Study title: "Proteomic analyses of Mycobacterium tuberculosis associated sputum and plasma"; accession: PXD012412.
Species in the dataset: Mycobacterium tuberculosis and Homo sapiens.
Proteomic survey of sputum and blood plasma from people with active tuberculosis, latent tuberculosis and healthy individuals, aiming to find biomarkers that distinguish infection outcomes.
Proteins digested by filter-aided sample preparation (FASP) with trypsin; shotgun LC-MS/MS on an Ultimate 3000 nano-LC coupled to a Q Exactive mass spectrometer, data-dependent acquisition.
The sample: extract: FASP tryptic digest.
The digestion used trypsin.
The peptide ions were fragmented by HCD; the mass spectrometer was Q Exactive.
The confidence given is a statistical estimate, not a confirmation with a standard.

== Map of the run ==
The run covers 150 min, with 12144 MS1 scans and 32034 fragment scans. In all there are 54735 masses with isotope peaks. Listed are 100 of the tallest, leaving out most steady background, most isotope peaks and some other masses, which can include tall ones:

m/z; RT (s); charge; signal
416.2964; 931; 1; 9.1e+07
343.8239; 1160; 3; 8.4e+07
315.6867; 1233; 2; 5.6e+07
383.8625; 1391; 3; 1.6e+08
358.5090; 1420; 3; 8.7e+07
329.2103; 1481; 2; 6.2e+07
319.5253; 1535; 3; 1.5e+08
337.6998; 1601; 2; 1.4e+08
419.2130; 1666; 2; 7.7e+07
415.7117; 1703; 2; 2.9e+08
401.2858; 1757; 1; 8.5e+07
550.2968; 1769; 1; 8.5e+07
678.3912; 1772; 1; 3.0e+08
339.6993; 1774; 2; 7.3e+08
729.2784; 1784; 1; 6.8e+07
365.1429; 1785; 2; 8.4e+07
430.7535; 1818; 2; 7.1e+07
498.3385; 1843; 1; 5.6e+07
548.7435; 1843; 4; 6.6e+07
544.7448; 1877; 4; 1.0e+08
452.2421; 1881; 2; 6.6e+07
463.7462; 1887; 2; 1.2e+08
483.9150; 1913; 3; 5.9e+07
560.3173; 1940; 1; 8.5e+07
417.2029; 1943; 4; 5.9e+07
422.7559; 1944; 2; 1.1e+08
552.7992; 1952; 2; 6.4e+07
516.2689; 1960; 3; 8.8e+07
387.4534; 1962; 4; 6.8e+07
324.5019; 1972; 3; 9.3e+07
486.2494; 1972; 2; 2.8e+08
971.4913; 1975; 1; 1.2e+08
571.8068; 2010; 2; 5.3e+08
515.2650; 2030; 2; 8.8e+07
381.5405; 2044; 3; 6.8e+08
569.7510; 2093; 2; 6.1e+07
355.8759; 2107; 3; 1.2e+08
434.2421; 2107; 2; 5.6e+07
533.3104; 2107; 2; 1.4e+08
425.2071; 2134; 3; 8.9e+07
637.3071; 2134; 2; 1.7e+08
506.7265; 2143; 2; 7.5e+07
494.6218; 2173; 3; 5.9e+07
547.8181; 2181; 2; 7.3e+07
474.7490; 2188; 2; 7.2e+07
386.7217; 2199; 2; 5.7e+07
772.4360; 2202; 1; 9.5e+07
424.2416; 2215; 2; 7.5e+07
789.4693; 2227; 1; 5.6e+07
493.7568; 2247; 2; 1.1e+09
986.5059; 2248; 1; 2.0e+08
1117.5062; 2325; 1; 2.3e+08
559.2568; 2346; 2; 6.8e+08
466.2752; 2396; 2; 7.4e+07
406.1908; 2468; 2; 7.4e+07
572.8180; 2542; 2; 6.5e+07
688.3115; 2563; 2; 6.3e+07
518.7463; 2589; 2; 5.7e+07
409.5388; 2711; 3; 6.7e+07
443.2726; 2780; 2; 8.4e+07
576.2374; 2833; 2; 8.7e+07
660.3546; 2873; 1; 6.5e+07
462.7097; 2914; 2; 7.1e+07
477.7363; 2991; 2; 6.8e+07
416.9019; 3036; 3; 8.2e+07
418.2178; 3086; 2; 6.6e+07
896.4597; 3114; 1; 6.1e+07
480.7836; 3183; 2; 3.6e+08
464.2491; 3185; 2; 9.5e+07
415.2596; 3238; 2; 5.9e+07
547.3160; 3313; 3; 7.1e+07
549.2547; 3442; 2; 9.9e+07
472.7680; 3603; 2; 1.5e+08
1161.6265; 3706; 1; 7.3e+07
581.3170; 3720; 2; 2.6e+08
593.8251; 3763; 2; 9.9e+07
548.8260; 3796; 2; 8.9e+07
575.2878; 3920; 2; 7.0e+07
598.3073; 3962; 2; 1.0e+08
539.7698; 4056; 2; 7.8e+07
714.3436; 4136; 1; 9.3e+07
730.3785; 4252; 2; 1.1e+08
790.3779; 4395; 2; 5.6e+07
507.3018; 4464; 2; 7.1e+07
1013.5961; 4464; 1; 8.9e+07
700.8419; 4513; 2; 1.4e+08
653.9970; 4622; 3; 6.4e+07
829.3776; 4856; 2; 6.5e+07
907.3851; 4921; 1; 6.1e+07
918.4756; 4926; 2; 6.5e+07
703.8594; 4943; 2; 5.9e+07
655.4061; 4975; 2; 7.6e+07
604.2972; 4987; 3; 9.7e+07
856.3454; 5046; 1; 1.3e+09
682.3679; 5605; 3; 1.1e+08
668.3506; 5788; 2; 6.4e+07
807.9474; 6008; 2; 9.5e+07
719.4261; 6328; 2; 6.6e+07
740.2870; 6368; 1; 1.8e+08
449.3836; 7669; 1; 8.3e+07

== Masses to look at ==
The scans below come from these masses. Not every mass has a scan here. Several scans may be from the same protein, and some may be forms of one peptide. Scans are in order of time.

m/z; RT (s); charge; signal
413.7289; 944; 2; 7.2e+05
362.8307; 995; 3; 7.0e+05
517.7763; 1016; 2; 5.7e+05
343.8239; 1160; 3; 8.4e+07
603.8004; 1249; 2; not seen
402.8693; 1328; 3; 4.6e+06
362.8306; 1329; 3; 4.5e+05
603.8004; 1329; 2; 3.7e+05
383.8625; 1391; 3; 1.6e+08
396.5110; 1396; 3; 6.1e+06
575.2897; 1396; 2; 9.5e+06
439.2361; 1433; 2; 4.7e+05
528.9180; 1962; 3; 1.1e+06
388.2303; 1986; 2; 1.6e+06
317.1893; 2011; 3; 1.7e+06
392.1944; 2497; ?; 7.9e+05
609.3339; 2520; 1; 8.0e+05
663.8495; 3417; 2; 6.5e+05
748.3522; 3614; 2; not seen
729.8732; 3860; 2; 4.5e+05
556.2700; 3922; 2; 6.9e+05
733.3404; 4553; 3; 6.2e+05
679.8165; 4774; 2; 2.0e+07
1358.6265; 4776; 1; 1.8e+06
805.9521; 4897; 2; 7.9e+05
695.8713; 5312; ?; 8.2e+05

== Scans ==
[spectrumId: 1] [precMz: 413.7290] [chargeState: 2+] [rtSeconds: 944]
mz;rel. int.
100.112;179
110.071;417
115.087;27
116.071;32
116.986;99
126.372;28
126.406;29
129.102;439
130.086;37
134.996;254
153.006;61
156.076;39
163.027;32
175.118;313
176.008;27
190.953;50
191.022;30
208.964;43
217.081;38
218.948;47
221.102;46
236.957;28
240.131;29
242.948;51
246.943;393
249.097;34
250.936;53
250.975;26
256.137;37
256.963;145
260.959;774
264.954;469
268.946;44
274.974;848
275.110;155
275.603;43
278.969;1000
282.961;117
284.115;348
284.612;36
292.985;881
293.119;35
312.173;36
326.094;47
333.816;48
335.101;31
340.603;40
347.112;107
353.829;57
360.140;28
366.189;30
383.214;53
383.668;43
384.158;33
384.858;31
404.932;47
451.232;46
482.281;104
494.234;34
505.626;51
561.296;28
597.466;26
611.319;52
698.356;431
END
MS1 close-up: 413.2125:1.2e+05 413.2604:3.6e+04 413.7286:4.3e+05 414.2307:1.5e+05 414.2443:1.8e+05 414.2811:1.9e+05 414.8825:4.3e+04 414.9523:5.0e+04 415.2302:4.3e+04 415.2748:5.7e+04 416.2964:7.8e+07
Best candidate: KSEVAHR (90%)
Source protein: Albumin (ALB, P02768)
What each peak is: y1 at 175.118, y2 at 312.173, y3 at 383.214, y4 at 482.281, y5 at 611.319, y6 at 698.356, y3-NH3 at 366.189, imm. H at 110.071

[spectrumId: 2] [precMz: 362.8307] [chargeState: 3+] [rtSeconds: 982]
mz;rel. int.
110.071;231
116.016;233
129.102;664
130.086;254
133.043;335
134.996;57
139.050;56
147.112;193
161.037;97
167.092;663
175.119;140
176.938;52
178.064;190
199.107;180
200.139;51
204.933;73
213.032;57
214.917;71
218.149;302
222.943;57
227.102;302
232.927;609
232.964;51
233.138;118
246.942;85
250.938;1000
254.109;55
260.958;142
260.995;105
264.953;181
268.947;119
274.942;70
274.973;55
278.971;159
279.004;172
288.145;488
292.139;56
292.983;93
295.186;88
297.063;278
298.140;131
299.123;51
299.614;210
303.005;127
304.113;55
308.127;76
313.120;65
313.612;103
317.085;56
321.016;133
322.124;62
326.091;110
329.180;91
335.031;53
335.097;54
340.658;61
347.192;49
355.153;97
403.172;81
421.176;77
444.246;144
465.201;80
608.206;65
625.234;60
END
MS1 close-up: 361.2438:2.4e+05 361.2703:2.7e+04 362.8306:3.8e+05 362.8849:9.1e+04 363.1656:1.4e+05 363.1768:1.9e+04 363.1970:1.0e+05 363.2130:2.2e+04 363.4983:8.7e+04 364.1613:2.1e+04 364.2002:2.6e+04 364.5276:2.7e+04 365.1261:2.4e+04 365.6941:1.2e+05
Best candidate: C[Carbamidomethyl]C[Carbamidomethyl]KH[Carbamidomethyl]PEAK (70%)
Source protein: Albumin (ALB, P02768), if the peptide is right
What each peak is: y1 at 147.112, y2 at 218.149, y3 at 347.192, y4 at 444.246, b4^2 at 322.124, y1-H2O at 129.102, y1-NH3 at 130.086, y2-H2O at 200.139, y3-H2O at 329.180, b4-H2O at 625.234, b4-H2O^2 at 313.120, b4-NH3^2 at 313.612, a1 at 133.043, imm. H at 110.071

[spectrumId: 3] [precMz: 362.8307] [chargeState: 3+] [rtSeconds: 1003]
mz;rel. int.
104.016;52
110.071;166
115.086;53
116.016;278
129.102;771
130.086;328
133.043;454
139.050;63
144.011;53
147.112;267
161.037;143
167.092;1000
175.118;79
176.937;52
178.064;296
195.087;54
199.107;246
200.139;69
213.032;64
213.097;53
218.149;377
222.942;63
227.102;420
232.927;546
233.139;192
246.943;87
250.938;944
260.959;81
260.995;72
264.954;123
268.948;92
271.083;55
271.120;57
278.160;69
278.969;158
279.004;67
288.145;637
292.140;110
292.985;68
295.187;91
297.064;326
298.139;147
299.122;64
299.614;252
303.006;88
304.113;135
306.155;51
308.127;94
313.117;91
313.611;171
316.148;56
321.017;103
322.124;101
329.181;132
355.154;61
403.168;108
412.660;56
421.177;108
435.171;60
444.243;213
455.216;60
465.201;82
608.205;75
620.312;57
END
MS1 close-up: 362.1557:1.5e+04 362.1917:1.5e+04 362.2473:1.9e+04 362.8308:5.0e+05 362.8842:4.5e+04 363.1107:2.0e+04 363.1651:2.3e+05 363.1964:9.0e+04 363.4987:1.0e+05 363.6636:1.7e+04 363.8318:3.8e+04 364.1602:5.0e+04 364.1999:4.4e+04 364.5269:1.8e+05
Best candidate: C[Carbamidomethyl]C[Carbamidomethyl]KH[Carbamidomethyl]PEAK (40%)
Source protein: Albumin (ALB, P02768), if the peptide is right
What each peak is: y1 at 147.112, y2 at 218.149, y4 at 444.243, b4^2 at 322.124, b6^2 at 435.171, y1-H2O at 129.102, y1-NH3 at 130.086, y2-H2O at 200.139, y3-H2O at 329.181, y5-H2O at 620.312, y7-NH3^2 at 455.216, b4-H2O^2 at 313.117, b4-NH3^2 at 313.611, a1 at 133.043, internal PEA at 298.139, imm. H at 110.071

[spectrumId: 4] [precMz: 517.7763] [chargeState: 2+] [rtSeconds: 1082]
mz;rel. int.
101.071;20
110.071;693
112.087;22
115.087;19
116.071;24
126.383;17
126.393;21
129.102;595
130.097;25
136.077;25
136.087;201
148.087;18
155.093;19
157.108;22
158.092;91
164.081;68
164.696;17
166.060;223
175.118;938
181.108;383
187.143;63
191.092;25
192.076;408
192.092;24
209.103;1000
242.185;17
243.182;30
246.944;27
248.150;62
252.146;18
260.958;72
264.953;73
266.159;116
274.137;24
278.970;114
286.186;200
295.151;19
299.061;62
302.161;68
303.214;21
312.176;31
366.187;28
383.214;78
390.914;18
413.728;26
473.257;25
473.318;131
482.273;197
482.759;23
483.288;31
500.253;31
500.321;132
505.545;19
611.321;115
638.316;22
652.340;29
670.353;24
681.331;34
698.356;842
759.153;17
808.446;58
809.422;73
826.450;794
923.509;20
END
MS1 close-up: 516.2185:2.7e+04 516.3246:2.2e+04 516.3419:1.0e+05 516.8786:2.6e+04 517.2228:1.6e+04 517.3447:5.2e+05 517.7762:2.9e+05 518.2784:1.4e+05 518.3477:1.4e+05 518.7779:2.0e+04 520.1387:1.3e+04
Against scan 1, this peptide measures about 208.09 Da heavier. The peaks in common include scan 1's y1, y2, y3, y5 and y6.
Best candidate: AHKSEVAHR (99%)
Source protein: Albumin (ALB, P02768)
What each peak is: y1 at 175.118, y2 at 312.176, y3 at 383.214, y5 at 611.321, y6 at 698.356, y7 at 826.450, y7^2 at 413.728, b2 at 209.103, b6 at 652.340, y1-H2O at 157.108, y1-NH3 at 158.092, y2-NH3 at 295.151, y3-NH3 at 366.187, y6-NH3 at 681.331, y7-H2O at 808.446, y7-NH3 at 809.422, y8-H2O^2 at 473.257, b2-H2O at 191.092, a2 at 181.108, internal HK at 266.159, imm. H at 110.071, imm. R-NH3 at 112.087

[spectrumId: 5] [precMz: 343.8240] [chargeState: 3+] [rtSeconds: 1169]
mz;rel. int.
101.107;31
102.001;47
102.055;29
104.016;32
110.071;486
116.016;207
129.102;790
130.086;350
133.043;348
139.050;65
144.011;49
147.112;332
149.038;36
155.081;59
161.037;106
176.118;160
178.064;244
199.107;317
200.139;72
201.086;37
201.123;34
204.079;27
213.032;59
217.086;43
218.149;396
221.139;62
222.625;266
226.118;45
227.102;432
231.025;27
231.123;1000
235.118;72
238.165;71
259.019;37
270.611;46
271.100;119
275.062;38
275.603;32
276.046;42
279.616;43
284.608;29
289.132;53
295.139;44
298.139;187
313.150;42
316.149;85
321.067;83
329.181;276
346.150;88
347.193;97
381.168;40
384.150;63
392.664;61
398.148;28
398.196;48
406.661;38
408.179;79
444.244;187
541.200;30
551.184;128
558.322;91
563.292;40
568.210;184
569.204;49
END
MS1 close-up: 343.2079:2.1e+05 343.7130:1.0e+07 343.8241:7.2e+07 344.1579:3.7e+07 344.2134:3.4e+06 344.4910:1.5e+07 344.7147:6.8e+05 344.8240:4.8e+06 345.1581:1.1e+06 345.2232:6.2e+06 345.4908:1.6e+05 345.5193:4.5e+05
Best candidate: C[Carbamidomethyl]C[Carbamidomethyl]KHPEAK (99%)
Source protein: Albumin (ALB, P02768)
What each peak is: y1 at 147.112, y2 at 218.149, y3 at 347.193, y4 at 444.244, y4^2 at 222.625, b2 at 321.067, b6^2 at 406.661, y1-H2O at 129.102, y1-NH3 at 130.086, y2-H2O at 200.139, y2-NH3 at 201.123, y3-H2O at 329.181, y5-H2O at 563.292, b4-H2O at 568.210, b4-H2O^2 at 284.608, b6-NH3^2 at 398.148, a1 at 133.043, internal PEA at 298.139, imm. K at 101.107, imm. E at 102.055, imm. H at 110.071

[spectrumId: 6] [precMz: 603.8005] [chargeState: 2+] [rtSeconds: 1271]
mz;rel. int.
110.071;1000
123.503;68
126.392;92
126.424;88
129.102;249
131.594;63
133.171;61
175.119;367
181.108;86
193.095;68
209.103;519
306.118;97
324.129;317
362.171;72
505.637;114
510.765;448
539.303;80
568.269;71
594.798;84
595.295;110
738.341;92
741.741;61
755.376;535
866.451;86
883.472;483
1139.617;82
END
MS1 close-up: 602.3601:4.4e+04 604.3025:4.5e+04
Best candidate: DAHKSEVAH[Carbamidomethyl]R (70%)
Source protein: Albumin (ALB, P02768), if the peptide is right
What each peak is: y1 at 175.119, y4 at 539.303, y6 at 755.376, y7 at 883.472, y8^2 at 510.765, b3 at 324.129, y7-NH3 at 866.451, b3-H2O at 306.118, precursor-H2O^2 at 594.798, internal AH-CO at 181.108, internal AH at 209.103, imm. H at 110.071, precursor-H2O^2 iso1 at 595.295

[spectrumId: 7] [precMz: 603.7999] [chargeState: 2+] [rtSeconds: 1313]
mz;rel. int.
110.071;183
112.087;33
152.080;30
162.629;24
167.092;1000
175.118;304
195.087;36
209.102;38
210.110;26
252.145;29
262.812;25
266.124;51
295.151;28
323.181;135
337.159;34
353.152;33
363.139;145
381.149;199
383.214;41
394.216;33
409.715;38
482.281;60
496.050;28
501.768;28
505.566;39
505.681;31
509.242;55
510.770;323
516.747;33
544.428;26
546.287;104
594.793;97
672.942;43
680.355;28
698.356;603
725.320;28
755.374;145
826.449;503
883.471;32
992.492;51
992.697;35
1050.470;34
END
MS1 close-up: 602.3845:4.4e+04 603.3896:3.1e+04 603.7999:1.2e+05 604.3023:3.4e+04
Best candidate: unidentified

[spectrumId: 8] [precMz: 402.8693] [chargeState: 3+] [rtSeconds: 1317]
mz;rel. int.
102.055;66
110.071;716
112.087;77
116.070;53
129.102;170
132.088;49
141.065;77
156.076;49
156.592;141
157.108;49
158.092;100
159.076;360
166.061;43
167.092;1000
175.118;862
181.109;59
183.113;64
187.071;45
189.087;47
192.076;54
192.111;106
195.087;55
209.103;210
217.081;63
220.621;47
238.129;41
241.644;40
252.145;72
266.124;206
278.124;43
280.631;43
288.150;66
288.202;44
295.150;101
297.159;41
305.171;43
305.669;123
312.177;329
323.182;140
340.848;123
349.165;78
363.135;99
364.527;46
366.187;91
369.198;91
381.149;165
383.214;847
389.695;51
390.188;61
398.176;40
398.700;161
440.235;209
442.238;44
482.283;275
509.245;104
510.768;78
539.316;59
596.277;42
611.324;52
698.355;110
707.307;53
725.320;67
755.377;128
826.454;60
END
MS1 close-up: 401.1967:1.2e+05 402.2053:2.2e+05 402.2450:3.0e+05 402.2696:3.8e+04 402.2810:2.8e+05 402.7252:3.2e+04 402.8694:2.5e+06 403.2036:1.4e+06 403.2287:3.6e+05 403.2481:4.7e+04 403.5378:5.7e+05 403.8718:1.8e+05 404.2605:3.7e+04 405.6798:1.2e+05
Relative to scan 4, the neutral mass is about 172.05 Da heavier. The peaks in common include scan 4's y1, y2, y3, y5, y6 and y7. Moved by the same mass: scan 4's b2 to 381.149 (b3 here).
Best candidate: DAH[Carbamidomethyl]KSEVAHR (70%)
Source protein: Albumin (ALB, P02768), if the peptide is right
What each peak is: y1 at 175.118, y2 at 312.177, y2^2 at 156.592, y3 at 383.214, y3^2 at 192.111, y4 at 482.283, y4^2 at 241.644, y5 at 611.324, y6 at 698.355, y7 at 826.454, y8^2 at 510.768, y8^3 at 340.848, y9^3 at 364.527, b2 at 187.071, b3 at 381.149, b4 at 509.245, b5 at 596.277, b6 at 725.320, y1-H2O at 157.108, y1-NH3 at 158.092, y2-NH3 at 295.150, y3-NH3 at 366.187, y5-H2O^2 at 297.159, b6-H2O at 707.307, a2 at 159.076, internal AH-CO at 181.109, internal SE-CO at 189.087, internal AH at 209.103, internal SE at 217.081, internal AH[Carbamidomethyl]-CO at 238.129, internal AH[Carbamidomethyl] at 266.124, internal H[Carbamidomethyl]K at 323.182, imm. E at 102.055, imm. H at 110.071, imm. R-NH3 at 112.087

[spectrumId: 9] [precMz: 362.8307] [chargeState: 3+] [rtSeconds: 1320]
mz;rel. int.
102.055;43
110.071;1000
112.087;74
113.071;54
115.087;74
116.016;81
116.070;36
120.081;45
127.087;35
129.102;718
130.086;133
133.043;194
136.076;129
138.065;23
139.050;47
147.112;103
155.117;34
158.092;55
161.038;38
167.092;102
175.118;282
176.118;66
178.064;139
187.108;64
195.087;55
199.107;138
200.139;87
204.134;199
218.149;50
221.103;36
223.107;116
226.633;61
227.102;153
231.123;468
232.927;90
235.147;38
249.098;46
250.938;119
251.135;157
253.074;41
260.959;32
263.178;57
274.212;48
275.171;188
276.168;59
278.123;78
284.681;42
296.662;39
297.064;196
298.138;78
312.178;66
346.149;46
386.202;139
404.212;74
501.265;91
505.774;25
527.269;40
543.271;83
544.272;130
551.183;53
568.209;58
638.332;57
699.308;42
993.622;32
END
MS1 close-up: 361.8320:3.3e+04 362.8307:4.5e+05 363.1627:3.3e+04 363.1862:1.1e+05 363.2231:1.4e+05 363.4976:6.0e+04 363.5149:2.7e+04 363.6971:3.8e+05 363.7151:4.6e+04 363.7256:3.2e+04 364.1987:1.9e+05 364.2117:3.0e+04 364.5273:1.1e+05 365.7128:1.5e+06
Relative to scan 5, this peptide measures about 57.02 Da heavier. The peaks in common include scan 5's y1 and y2. Shifted by that mass, divided by the ion's charge: that scan's y3 to 404.212, y4 to 501.265, y4^2 to 251.135.
Best candidate: C[Carbamidomethyl]C[Carbamidomethyl]KHPE[Carbamidomethyl]AK (75%)
Source protein: Albumin (ALB, P02768), if the peptide is right
What each peak is: y1 at 147.112, y2 at 218.149, y3 at 404.212, y4 at 501.265, y4^2 at 251.135, y1-H2O at 129.102, y1-NH3 at 130.086, y2-H2O at 200.139, y3-H2O at 386.202, b4-H2O at 568.209, a1 at 133.043, imm. H at 110.071

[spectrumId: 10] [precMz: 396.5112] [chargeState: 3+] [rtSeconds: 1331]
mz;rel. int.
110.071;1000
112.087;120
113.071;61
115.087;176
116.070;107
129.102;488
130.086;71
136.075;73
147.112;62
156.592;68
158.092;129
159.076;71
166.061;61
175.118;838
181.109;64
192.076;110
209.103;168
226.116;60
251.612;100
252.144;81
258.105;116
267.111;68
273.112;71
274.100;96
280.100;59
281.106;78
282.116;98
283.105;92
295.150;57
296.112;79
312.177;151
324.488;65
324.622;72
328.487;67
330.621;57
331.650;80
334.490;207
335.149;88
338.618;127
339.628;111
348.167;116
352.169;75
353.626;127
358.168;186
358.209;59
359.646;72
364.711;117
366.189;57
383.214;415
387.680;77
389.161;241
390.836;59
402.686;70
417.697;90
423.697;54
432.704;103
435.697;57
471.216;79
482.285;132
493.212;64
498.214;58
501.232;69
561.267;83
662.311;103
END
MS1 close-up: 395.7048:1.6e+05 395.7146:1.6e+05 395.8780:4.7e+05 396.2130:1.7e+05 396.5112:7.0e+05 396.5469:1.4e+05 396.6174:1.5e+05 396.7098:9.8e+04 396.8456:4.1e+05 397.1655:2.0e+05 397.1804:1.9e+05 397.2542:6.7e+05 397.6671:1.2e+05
Best candidate: unidentified

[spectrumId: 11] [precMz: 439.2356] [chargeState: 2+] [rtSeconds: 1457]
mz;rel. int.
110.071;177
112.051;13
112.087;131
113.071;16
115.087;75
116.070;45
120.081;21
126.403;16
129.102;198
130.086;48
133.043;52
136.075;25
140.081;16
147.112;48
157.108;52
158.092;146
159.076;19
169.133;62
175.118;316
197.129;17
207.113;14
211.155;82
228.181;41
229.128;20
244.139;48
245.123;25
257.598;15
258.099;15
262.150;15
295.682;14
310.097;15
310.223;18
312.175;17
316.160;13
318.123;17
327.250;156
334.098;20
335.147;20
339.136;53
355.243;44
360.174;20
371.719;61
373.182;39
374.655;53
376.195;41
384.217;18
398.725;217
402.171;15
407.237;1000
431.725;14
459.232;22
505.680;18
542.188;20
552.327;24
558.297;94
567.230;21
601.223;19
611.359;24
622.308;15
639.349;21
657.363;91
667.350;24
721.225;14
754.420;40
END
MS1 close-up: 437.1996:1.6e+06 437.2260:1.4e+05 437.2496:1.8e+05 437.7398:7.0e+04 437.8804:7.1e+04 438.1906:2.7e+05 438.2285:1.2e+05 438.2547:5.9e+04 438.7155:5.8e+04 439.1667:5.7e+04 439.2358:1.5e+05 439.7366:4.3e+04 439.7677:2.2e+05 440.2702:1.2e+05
Best candidate: RVVM[Oxidation]NSR (99%)
Source protein: Galectin-10 (CLC, Q05315) (or a close relative)
What each peak is: y1 at 175.118, y2 at 262.150, y3 at 376.195, y5 at 622.308, b3 at 355.243, y1-H2O at 157.108, y1-NH3 at 158.092, y2-H2O at 244.139, y2-NH3 at 245.123, y4-CH4SO at 459.232, y5-CH4SO at 558.297, y6-CH4SO at 657.363, b5-CH4SO at 552.327, a2 at 228.181, a3 at 327.250, precursor-CH4SO^2 at 407.237, imm. R-NH3 at 112.087

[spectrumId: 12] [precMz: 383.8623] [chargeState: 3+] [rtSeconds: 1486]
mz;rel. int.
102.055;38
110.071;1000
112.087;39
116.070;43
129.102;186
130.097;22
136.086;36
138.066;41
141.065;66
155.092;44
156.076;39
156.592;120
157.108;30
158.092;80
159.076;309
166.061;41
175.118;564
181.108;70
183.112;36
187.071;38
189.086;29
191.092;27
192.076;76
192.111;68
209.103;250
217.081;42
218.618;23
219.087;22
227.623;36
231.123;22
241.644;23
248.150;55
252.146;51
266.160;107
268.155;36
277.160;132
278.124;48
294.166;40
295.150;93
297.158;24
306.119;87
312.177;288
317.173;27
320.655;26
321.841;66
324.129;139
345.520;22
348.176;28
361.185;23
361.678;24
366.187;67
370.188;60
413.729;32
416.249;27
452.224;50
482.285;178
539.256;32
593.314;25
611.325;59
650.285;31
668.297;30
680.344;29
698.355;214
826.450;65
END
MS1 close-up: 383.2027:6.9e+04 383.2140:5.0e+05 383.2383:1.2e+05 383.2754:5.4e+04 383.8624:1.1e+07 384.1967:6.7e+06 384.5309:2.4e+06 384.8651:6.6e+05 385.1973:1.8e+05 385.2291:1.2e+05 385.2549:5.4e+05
Against scan 4, the neutral mass is about 115.03 Da heavier. Recurring here: that scan's y1, y2, y5, y6, y7 and y7^2. Shifted by that mass: scan 4's b2 to 324.129 (b3 here).
Best candidate: DAHKSEVAHR (99%)
Source protein: Albumin (ALB, P02768)
What each peak is: y1 at 175.118, y2 at 312.177, y2^2 at 156.592, y3^2 at 192.111, y4 at 482.285, y4^2 at 241.644, y5 at 611.325, y6 at 698.355, y7 at 826.450, y7^2 at 413.729, y8^3 at 321.841, y9^3 at 345.520, b2 at 187.071, b3 at 324.129, b4 at 452.224, b5 at 539.256, b6 at 668.297, y1-H2O at 157.108, y1-NH3 at 158.092, y2-H2O at 294.166, y2-NH3 at 295.150, y3-NH3 at 366.187, y5-H2O at 593.314, y5-H2O^2 at 297.158, y6-H2O at 680.344, b3-H2O at 306.119, b6-H2O at 650.285, a2 at 159.076, internal AH-CO at 181.108, internal SE-CO at 189.086, internal AH at 209.103, internal SE at 217.081, internal HK at 266.160, imm. E at 102.055, imm. H at 110.071, imm. R-NH3 at 112.087

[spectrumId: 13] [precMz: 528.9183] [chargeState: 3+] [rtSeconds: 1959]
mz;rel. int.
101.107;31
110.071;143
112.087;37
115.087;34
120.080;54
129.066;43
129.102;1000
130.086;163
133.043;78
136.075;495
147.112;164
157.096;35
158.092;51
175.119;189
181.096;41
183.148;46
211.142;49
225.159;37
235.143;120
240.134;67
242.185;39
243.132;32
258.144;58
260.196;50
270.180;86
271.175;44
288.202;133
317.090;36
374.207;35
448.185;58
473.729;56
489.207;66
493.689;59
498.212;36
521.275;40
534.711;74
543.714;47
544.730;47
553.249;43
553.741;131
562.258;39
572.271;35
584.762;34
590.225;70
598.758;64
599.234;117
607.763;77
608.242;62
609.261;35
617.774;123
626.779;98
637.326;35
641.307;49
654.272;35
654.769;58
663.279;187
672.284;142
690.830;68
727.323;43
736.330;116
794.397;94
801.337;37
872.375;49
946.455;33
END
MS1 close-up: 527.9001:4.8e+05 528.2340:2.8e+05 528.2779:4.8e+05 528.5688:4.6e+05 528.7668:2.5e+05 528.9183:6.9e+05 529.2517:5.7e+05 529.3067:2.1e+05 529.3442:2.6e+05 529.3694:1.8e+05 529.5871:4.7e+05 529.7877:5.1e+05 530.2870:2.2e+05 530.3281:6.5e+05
Best candidate: LKEC[Carbamidomethyl]C[Carbamidomethyl]EKPLLEK + a calcium ion in place of two protons (+37.947 Da) (site open) (35%)
Source protein: Albumin (ALB, P02768), if the peptide is right
What each peak is: y1 at 147.112, y5 at 637.326, y9^2 at 607.763, y10^2 at 672.284, y11^2 at 736.330, b2 at 242.185, y1-H2O at 129.102, y1-NH3 at 130.086, y6-H2O^2 at 374.207, y9-H2O^2 at 598.758, y10-H2O^2 at 663.279, y11-H2O^2 at 727.323, b2-NH3 at 225.159, imm. K at 101.107, imm. C(cam) at 133.043

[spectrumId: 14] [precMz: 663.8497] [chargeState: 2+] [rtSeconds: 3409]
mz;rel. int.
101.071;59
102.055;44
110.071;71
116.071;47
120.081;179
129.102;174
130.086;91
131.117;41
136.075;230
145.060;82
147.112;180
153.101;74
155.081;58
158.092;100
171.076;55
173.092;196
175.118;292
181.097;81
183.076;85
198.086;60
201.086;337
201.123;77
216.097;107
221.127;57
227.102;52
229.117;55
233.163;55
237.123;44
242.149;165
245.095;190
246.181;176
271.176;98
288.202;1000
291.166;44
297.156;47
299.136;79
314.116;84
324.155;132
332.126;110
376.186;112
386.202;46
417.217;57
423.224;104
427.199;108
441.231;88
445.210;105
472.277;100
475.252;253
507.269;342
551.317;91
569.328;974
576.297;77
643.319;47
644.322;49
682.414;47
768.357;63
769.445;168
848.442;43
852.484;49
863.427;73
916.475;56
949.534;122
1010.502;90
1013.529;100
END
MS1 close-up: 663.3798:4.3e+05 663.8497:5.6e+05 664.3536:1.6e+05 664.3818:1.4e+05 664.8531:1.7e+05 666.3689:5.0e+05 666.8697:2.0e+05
Best candidate: EAIPM[Oxidation]SIPPEVK (99%)
Source protein: Alpha-1-antitrypsin (SERPINA1, P01009)
What each peak is: y1 at 147.112, y2 at 246.181, y4 at 472.277, y5 at 569.328, y6 at 682.414, y7 at 769.445, y8 at 916.475, y9 at 1013.529, y9^2 at 507.269, b2 at 201.086, y1-H2O at 129.102, y1-NH3 at 130.086, y5-H2O at 551.317, y8-CH4SO at 852.484, y9-CH4SO at 949.534, b2-H2O at 183.076, a1 at 102.055, a2 at 173.092, internal PM[Oxidation]S-H2O at 314.116, internal PPE at 324.155, internal PM[Oxidation]S at 332.126, internal PPEV at 423.224, internal IPM[Oxidation]S at 445.210

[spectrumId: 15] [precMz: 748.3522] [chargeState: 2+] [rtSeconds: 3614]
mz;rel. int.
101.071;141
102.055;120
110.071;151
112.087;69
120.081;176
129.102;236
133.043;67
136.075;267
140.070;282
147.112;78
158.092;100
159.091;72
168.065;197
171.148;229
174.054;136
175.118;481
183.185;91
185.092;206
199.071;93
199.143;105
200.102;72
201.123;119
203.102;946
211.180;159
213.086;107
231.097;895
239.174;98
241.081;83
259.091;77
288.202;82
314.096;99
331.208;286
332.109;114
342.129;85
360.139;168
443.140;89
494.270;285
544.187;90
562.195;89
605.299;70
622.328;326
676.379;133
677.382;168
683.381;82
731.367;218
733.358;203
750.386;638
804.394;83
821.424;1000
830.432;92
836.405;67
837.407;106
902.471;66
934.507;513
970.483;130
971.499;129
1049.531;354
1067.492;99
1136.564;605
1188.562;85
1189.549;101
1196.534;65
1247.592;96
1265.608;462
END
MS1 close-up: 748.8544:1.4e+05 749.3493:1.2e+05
Best candidate: TEESDLAQQYGVR (99%)
Source protein: Protein disulfide-isomerase (P4HB, P07237)
What each peak is: y1 at 175.118, y3 at 331.208, y4 at 494.270, y5 at 622.328, y6 at 750.386, y7 at 821.424, y8 at 934.507, y9 at 1049.531, y10 at 1136.564, y11 at 1265.608, b2 at 231.097, b3 at 360.139, b5 at 562.195, y1-NH3 at 158.092, y5-NH3 at 605.299, y6-NH3 at 733.358, y7-NH3 at 804.394, y11-H2O at 1247.592, b2-H2O at 213.086, b3-H2O at 342.129, b5-H2O at 544.187, a2 at 203.102, internal AQ at 200.102, internal EE-H2O at 241.081, internal EE at 259.091, internal ESD-H2O at 314.096, internal ESD at 332.109, imm. Q at 101.071, imm. E at 102.055, imm. R-NH3 at 112.087, imm. Y at 136.075

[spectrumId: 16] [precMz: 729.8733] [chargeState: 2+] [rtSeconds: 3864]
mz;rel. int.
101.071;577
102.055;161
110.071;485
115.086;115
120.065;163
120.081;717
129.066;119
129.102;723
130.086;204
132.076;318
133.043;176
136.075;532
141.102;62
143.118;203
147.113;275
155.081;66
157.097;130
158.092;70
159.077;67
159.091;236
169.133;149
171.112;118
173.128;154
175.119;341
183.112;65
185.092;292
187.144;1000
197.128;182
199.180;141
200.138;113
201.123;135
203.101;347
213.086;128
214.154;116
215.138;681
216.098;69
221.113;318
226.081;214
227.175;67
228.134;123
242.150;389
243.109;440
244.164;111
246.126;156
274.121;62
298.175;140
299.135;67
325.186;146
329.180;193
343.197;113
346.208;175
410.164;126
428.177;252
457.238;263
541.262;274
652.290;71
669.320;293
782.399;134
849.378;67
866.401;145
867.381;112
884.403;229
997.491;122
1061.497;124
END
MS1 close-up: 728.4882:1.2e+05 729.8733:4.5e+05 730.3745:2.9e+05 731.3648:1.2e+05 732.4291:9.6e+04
Best candidate: TLNQPDSQLQLTT (99%)
Source protein: Alpha-1-antitrypsin (SERPINA1, P01009)
What each peak is: y1 at 120.065, y2 at 221.113, b2 at 215.138, b3 at 329.180, b4 at 457.238, b6 at 669.320, b8 at 884.403, b9 at 997.491, y1-H2O at 102.055, y2-H2O at 203.101, b2-H2O at 197.128, b6-NH3 at 652.290, b8-H2O at 866.401, b8-NH3 at 867.381, a2 at 187.144, internal QLT-H2O at 325.186, internal QLT at 343.197, internal QPDS at 428.177, internal PDSQL at 541.262, imm. Q at 101.071

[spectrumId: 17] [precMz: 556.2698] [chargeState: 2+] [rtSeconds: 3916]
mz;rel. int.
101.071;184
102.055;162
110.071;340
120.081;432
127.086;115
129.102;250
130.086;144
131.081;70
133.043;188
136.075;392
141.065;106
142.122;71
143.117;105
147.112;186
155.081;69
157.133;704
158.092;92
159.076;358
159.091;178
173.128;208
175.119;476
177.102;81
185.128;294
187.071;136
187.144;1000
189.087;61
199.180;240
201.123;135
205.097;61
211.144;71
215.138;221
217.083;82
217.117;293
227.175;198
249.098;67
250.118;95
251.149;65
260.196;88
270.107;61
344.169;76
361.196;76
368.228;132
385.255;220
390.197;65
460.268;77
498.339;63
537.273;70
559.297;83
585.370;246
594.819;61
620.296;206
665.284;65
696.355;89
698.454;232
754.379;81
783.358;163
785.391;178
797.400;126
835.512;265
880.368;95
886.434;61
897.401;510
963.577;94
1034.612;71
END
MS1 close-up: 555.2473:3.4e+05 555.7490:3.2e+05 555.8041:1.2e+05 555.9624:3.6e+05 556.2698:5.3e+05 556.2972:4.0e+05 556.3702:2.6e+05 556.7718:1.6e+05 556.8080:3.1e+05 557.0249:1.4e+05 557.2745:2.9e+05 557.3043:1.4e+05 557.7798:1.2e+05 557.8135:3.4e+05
Best candidate: TLNYC[Carbamidomethyl]VWR (99%)
Source protein: Translocator protein (TSPO, P30536)
What each peak is: y1 at 175.119, y2 at 361.196, y3 at 460.268, y4 at 620.296, y5 at 783.358, y6 at 897.401, b2 at 215.138, y1-NH3 at 158.092, y2-NH3 at 344.169, y6-NH3 at 880.368, a2 at 187.144, imm. C(cam) at 133.043, imm. Y at 136.075, imm. W at 159.091

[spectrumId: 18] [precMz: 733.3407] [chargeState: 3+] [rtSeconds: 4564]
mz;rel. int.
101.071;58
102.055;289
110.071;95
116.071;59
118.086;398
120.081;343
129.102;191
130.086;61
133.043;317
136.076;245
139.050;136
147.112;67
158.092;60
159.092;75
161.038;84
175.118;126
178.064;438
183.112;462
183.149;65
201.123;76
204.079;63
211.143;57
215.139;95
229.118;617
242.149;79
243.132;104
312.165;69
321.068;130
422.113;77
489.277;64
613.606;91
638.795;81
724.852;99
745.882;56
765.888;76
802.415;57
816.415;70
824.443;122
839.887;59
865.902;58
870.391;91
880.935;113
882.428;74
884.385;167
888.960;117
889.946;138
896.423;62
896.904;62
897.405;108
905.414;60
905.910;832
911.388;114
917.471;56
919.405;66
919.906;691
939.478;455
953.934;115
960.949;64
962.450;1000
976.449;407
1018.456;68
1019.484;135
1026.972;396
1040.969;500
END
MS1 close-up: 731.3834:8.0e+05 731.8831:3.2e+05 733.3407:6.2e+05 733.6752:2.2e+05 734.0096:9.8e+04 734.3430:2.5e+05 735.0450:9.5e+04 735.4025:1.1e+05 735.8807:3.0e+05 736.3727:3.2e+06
Best candidate: C[Carbamidomethyl]C[Carbamidomethyl]TESLVNRRPC[Carbamidomethyl]FSALEV (99%)
Source protein: Albumin (ALB, P02768)
What each peak is: y1 at 118.086, y14^2 at 824.443, y15^2 at 888.960, y16^2 at 939.478, y17^2 at 1019.484, b2 at 321.068, b3 at 422.113, b10^2 at 638.795, b14^2 at 884.385, b15^2 at 919.906, b16^2 at 976.449, b17^2 at 1040.969, y2-H2O at 229.118, b15-NH3^2 at 911.388, a1 at 133.043, internal SL-H2O at 183.112, internal SL at 201.123, internal LE-CO at 215.139, internal LE at 243.132, imm. E at 102.055, imm. F at 120.081

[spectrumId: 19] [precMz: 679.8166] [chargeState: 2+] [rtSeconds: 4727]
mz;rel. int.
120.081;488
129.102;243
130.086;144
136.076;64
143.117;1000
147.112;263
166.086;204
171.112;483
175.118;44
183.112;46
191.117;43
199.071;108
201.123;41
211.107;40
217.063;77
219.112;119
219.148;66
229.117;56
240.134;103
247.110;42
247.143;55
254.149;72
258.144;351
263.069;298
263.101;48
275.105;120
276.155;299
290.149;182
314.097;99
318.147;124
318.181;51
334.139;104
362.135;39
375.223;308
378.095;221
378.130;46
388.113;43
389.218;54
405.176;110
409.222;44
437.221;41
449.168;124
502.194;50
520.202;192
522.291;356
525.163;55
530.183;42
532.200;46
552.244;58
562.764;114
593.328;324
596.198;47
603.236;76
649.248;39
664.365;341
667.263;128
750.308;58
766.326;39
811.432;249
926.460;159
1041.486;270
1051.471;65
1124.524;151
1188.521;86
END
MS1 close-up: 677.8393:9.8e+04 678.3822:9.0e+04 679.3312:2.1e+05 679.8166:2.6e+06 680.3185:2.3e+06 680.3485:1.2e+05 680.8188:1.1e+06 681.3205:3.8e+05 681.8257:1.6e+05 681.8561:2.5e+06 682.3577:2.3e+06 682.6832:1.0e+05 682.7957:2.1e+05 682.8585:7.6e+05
Best candidate: AVM[Oxidation]DDFAAFVEK (99%)
Source protein: Albumin (ALB, P02768)
What each peak is: y1 at 147.112, y2 at 276.155, y3 at 375.223, y4 at 522.291, y5 at 593.328, y6 at 664.365, y7 at 811.432, y8 at 926.460, y9 at 1041.486, y10 at 1188.521, b2 at 171.112, b3 at 318.147, y1-H2O at 129.102, y1-NH3 at 130.086, y2-H2O at 258.144, y10-CH4SO at 1124.524, b3-CH4SO at 254.149, a2 at 143.117, a3 at 290.149, internal FA-CO at 191.117, internal VE-CO at 201.123, internal VE-H2O at 211.107, internal FA at 219.112, internal FV-CO at 219.148, internal VE at 229.117, internal VM[Oxidation] at 247.110, internal FV at 247.143, internal M[Oxidation]D at 263.069, internal DF at 263.101, internal AFV at 318.181, internal DFA at 334.139, internal VM[Oxidation]D at 362.135, internal M[Oxidation]DD at 378.095, internal DDF at 378.130, internal AAFV at 389.218, internal DFAA at 405.176, internal DDFA at 449.168, internal M[Oxidation]DDF at 525.163, imm. F at 120.081

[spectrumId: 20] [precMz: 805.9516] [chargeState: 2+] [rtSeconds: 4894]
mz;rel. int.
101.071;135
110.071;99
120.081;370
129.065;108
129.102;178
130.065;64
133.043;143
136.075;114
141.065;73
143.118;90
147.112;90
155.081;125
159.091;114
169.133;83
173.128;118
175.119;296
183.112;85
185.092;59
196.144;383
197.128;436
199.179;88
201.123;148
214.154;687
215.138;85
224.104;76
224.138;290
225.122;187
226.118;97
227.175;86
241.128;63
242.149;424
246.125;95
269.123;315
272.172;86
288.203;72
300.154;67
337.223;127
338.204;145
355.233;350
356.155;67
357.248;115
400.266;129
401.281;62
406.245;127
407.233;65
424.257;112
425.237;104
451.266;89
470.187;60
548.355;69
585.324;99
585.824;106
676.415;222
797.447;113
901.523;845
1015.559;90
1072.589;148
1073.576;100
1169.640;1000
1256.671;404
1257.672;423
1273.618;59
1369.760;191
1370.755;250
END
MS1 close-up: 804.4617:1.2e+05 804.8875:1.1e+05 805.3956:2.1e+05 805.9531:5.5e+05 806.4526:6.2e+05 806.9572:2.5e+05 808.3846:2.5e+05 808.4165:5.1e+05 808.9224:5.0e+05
Best candidate: QLLSPGNPQGAFLIR (99%)
Source protein: Tyrosine-protein kinase Fgr (FGR, P09769)
What each peak is: y1 at 175.119, y2 at 288.203, y4 at 548.355, y6 at 676.415, y8 at 901.523, y8^2 at 451.266, y9 at 1015.559, y10 at 1072.589, y11 at 1169.640, y11^2 at 585.324, y12 at 1256.671, y13 at 1369.760, b2 at 242.149, b3 at 355.233, b2-H2O at 224.138, b2-NH3 at 225.122, b3-H2O at 337.223, b3-NH3 at 338.204, b4-H2O at 424.257, b4-NH3 at 425.237, a1 at 101.071, a2 at 214.154, precursor-NH3^2 at 797.447, internal GA at 129.065, internal PG at 155.081, internal LS-CO at 173.128, internal LS-H2O at 183.112, internal SP at 185.092, internal LL-CO at 199.179, internal LS at 201.123, internal PQ at 226.118, internal LL at 227.175, internal PGN at 269.123, internal SPGN at 356.155, imm. F at 120.081, y11^2 iso1 at 585.824, y12 iso1 at 1257.672, y13 iso1 at 1370.755

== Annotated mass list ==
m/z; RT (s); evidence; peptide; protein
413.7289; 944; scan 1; KSEVAHR; ALB
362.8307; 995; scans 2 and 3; C[Carbamidomethyl]C[Carbamidomethyl]KH[Carbamidomethyl]PEAK (uncertain); ALB, if the peptide is right
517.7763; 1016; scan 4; AHKSEVAHR; ALB
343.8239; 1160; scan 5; C[Carbamidomethyl]C[Carbamidomethyl]KHPEAK; ALB
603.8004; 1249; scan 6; DAHKSEVAH[Carbamidomethyl]R (uncertain); ALB, if the peptide is right
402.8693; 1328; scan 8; DAH[Carbamidomethyl]KSEVAHR (uncertain); ALB, if the peptide is right
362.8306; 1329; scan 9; C[Carbamidomethyl]C[Carbamidomethyl]KHPE[Carbamidomethyl]AK (uncertain); ALB, if the peptide is right
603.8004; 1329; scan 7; no label; -
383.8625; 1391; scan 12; DAHKSEVAHR; ALB
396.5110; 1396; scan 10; no label; -
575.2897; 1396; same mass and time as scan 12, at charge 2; DAHKSEVAHR; ALB
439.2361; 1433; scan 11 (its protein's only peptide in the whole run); RVVM[Oxidation]NSR; CLC (or a close relative) (rests on one peptide)
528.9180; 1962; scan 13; LKEC[Carbamidomethyl]C[Carbamidomethyl]EKPLLEK + a calcium ion in place of two protons (+37.947 Da) (site open) (only a guess); ALB, if the peptide is right
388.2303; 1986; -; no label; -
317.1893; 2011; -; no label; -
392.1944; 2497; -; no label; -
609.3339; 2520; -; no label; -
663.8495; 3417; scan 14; EAIPM[Oxidation]SIPPEVK; SERPINA1
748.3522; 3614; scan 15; TEESDLAQQYGVR; P4HB
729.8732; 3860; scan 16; TLNQPDSQLQLTT; SERPINA1
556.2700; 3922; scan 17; TLNYC[Carbamidomethyl]VWR; TSPO
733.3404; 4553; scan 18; C[Carbamidomethyl]C[Carbamidomethyl]TESLVNRRPC[Carbamidomethyl]FSALEV; ALB
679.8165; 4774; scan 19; AVM[Oxidation]DDFAAFVEK; ALB
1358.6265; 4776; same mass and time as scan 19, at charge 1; AVM[Oxidation]DDFAAFVEK; ALB
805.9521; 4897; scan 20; QLLSPGNPQGAFLIR; FGR
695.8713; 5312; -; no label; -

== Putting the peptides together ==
- Scans 1, 4, 5, 12, 18 and 19: 6 peptides of Albumin (ALB, P02768). These scans cover residues 25-34, 461-468, 500-517 and 570-581 of its 609 residues. Scans 2, 3, 6, 8, 9 and 13 may belong here too.
- Scans 14 and 16: 2 peptides of Alpha-1-antitrypsin (SERPINA1, P01009). These scans cover residues 126-138 and 378-389 of its 418 residues.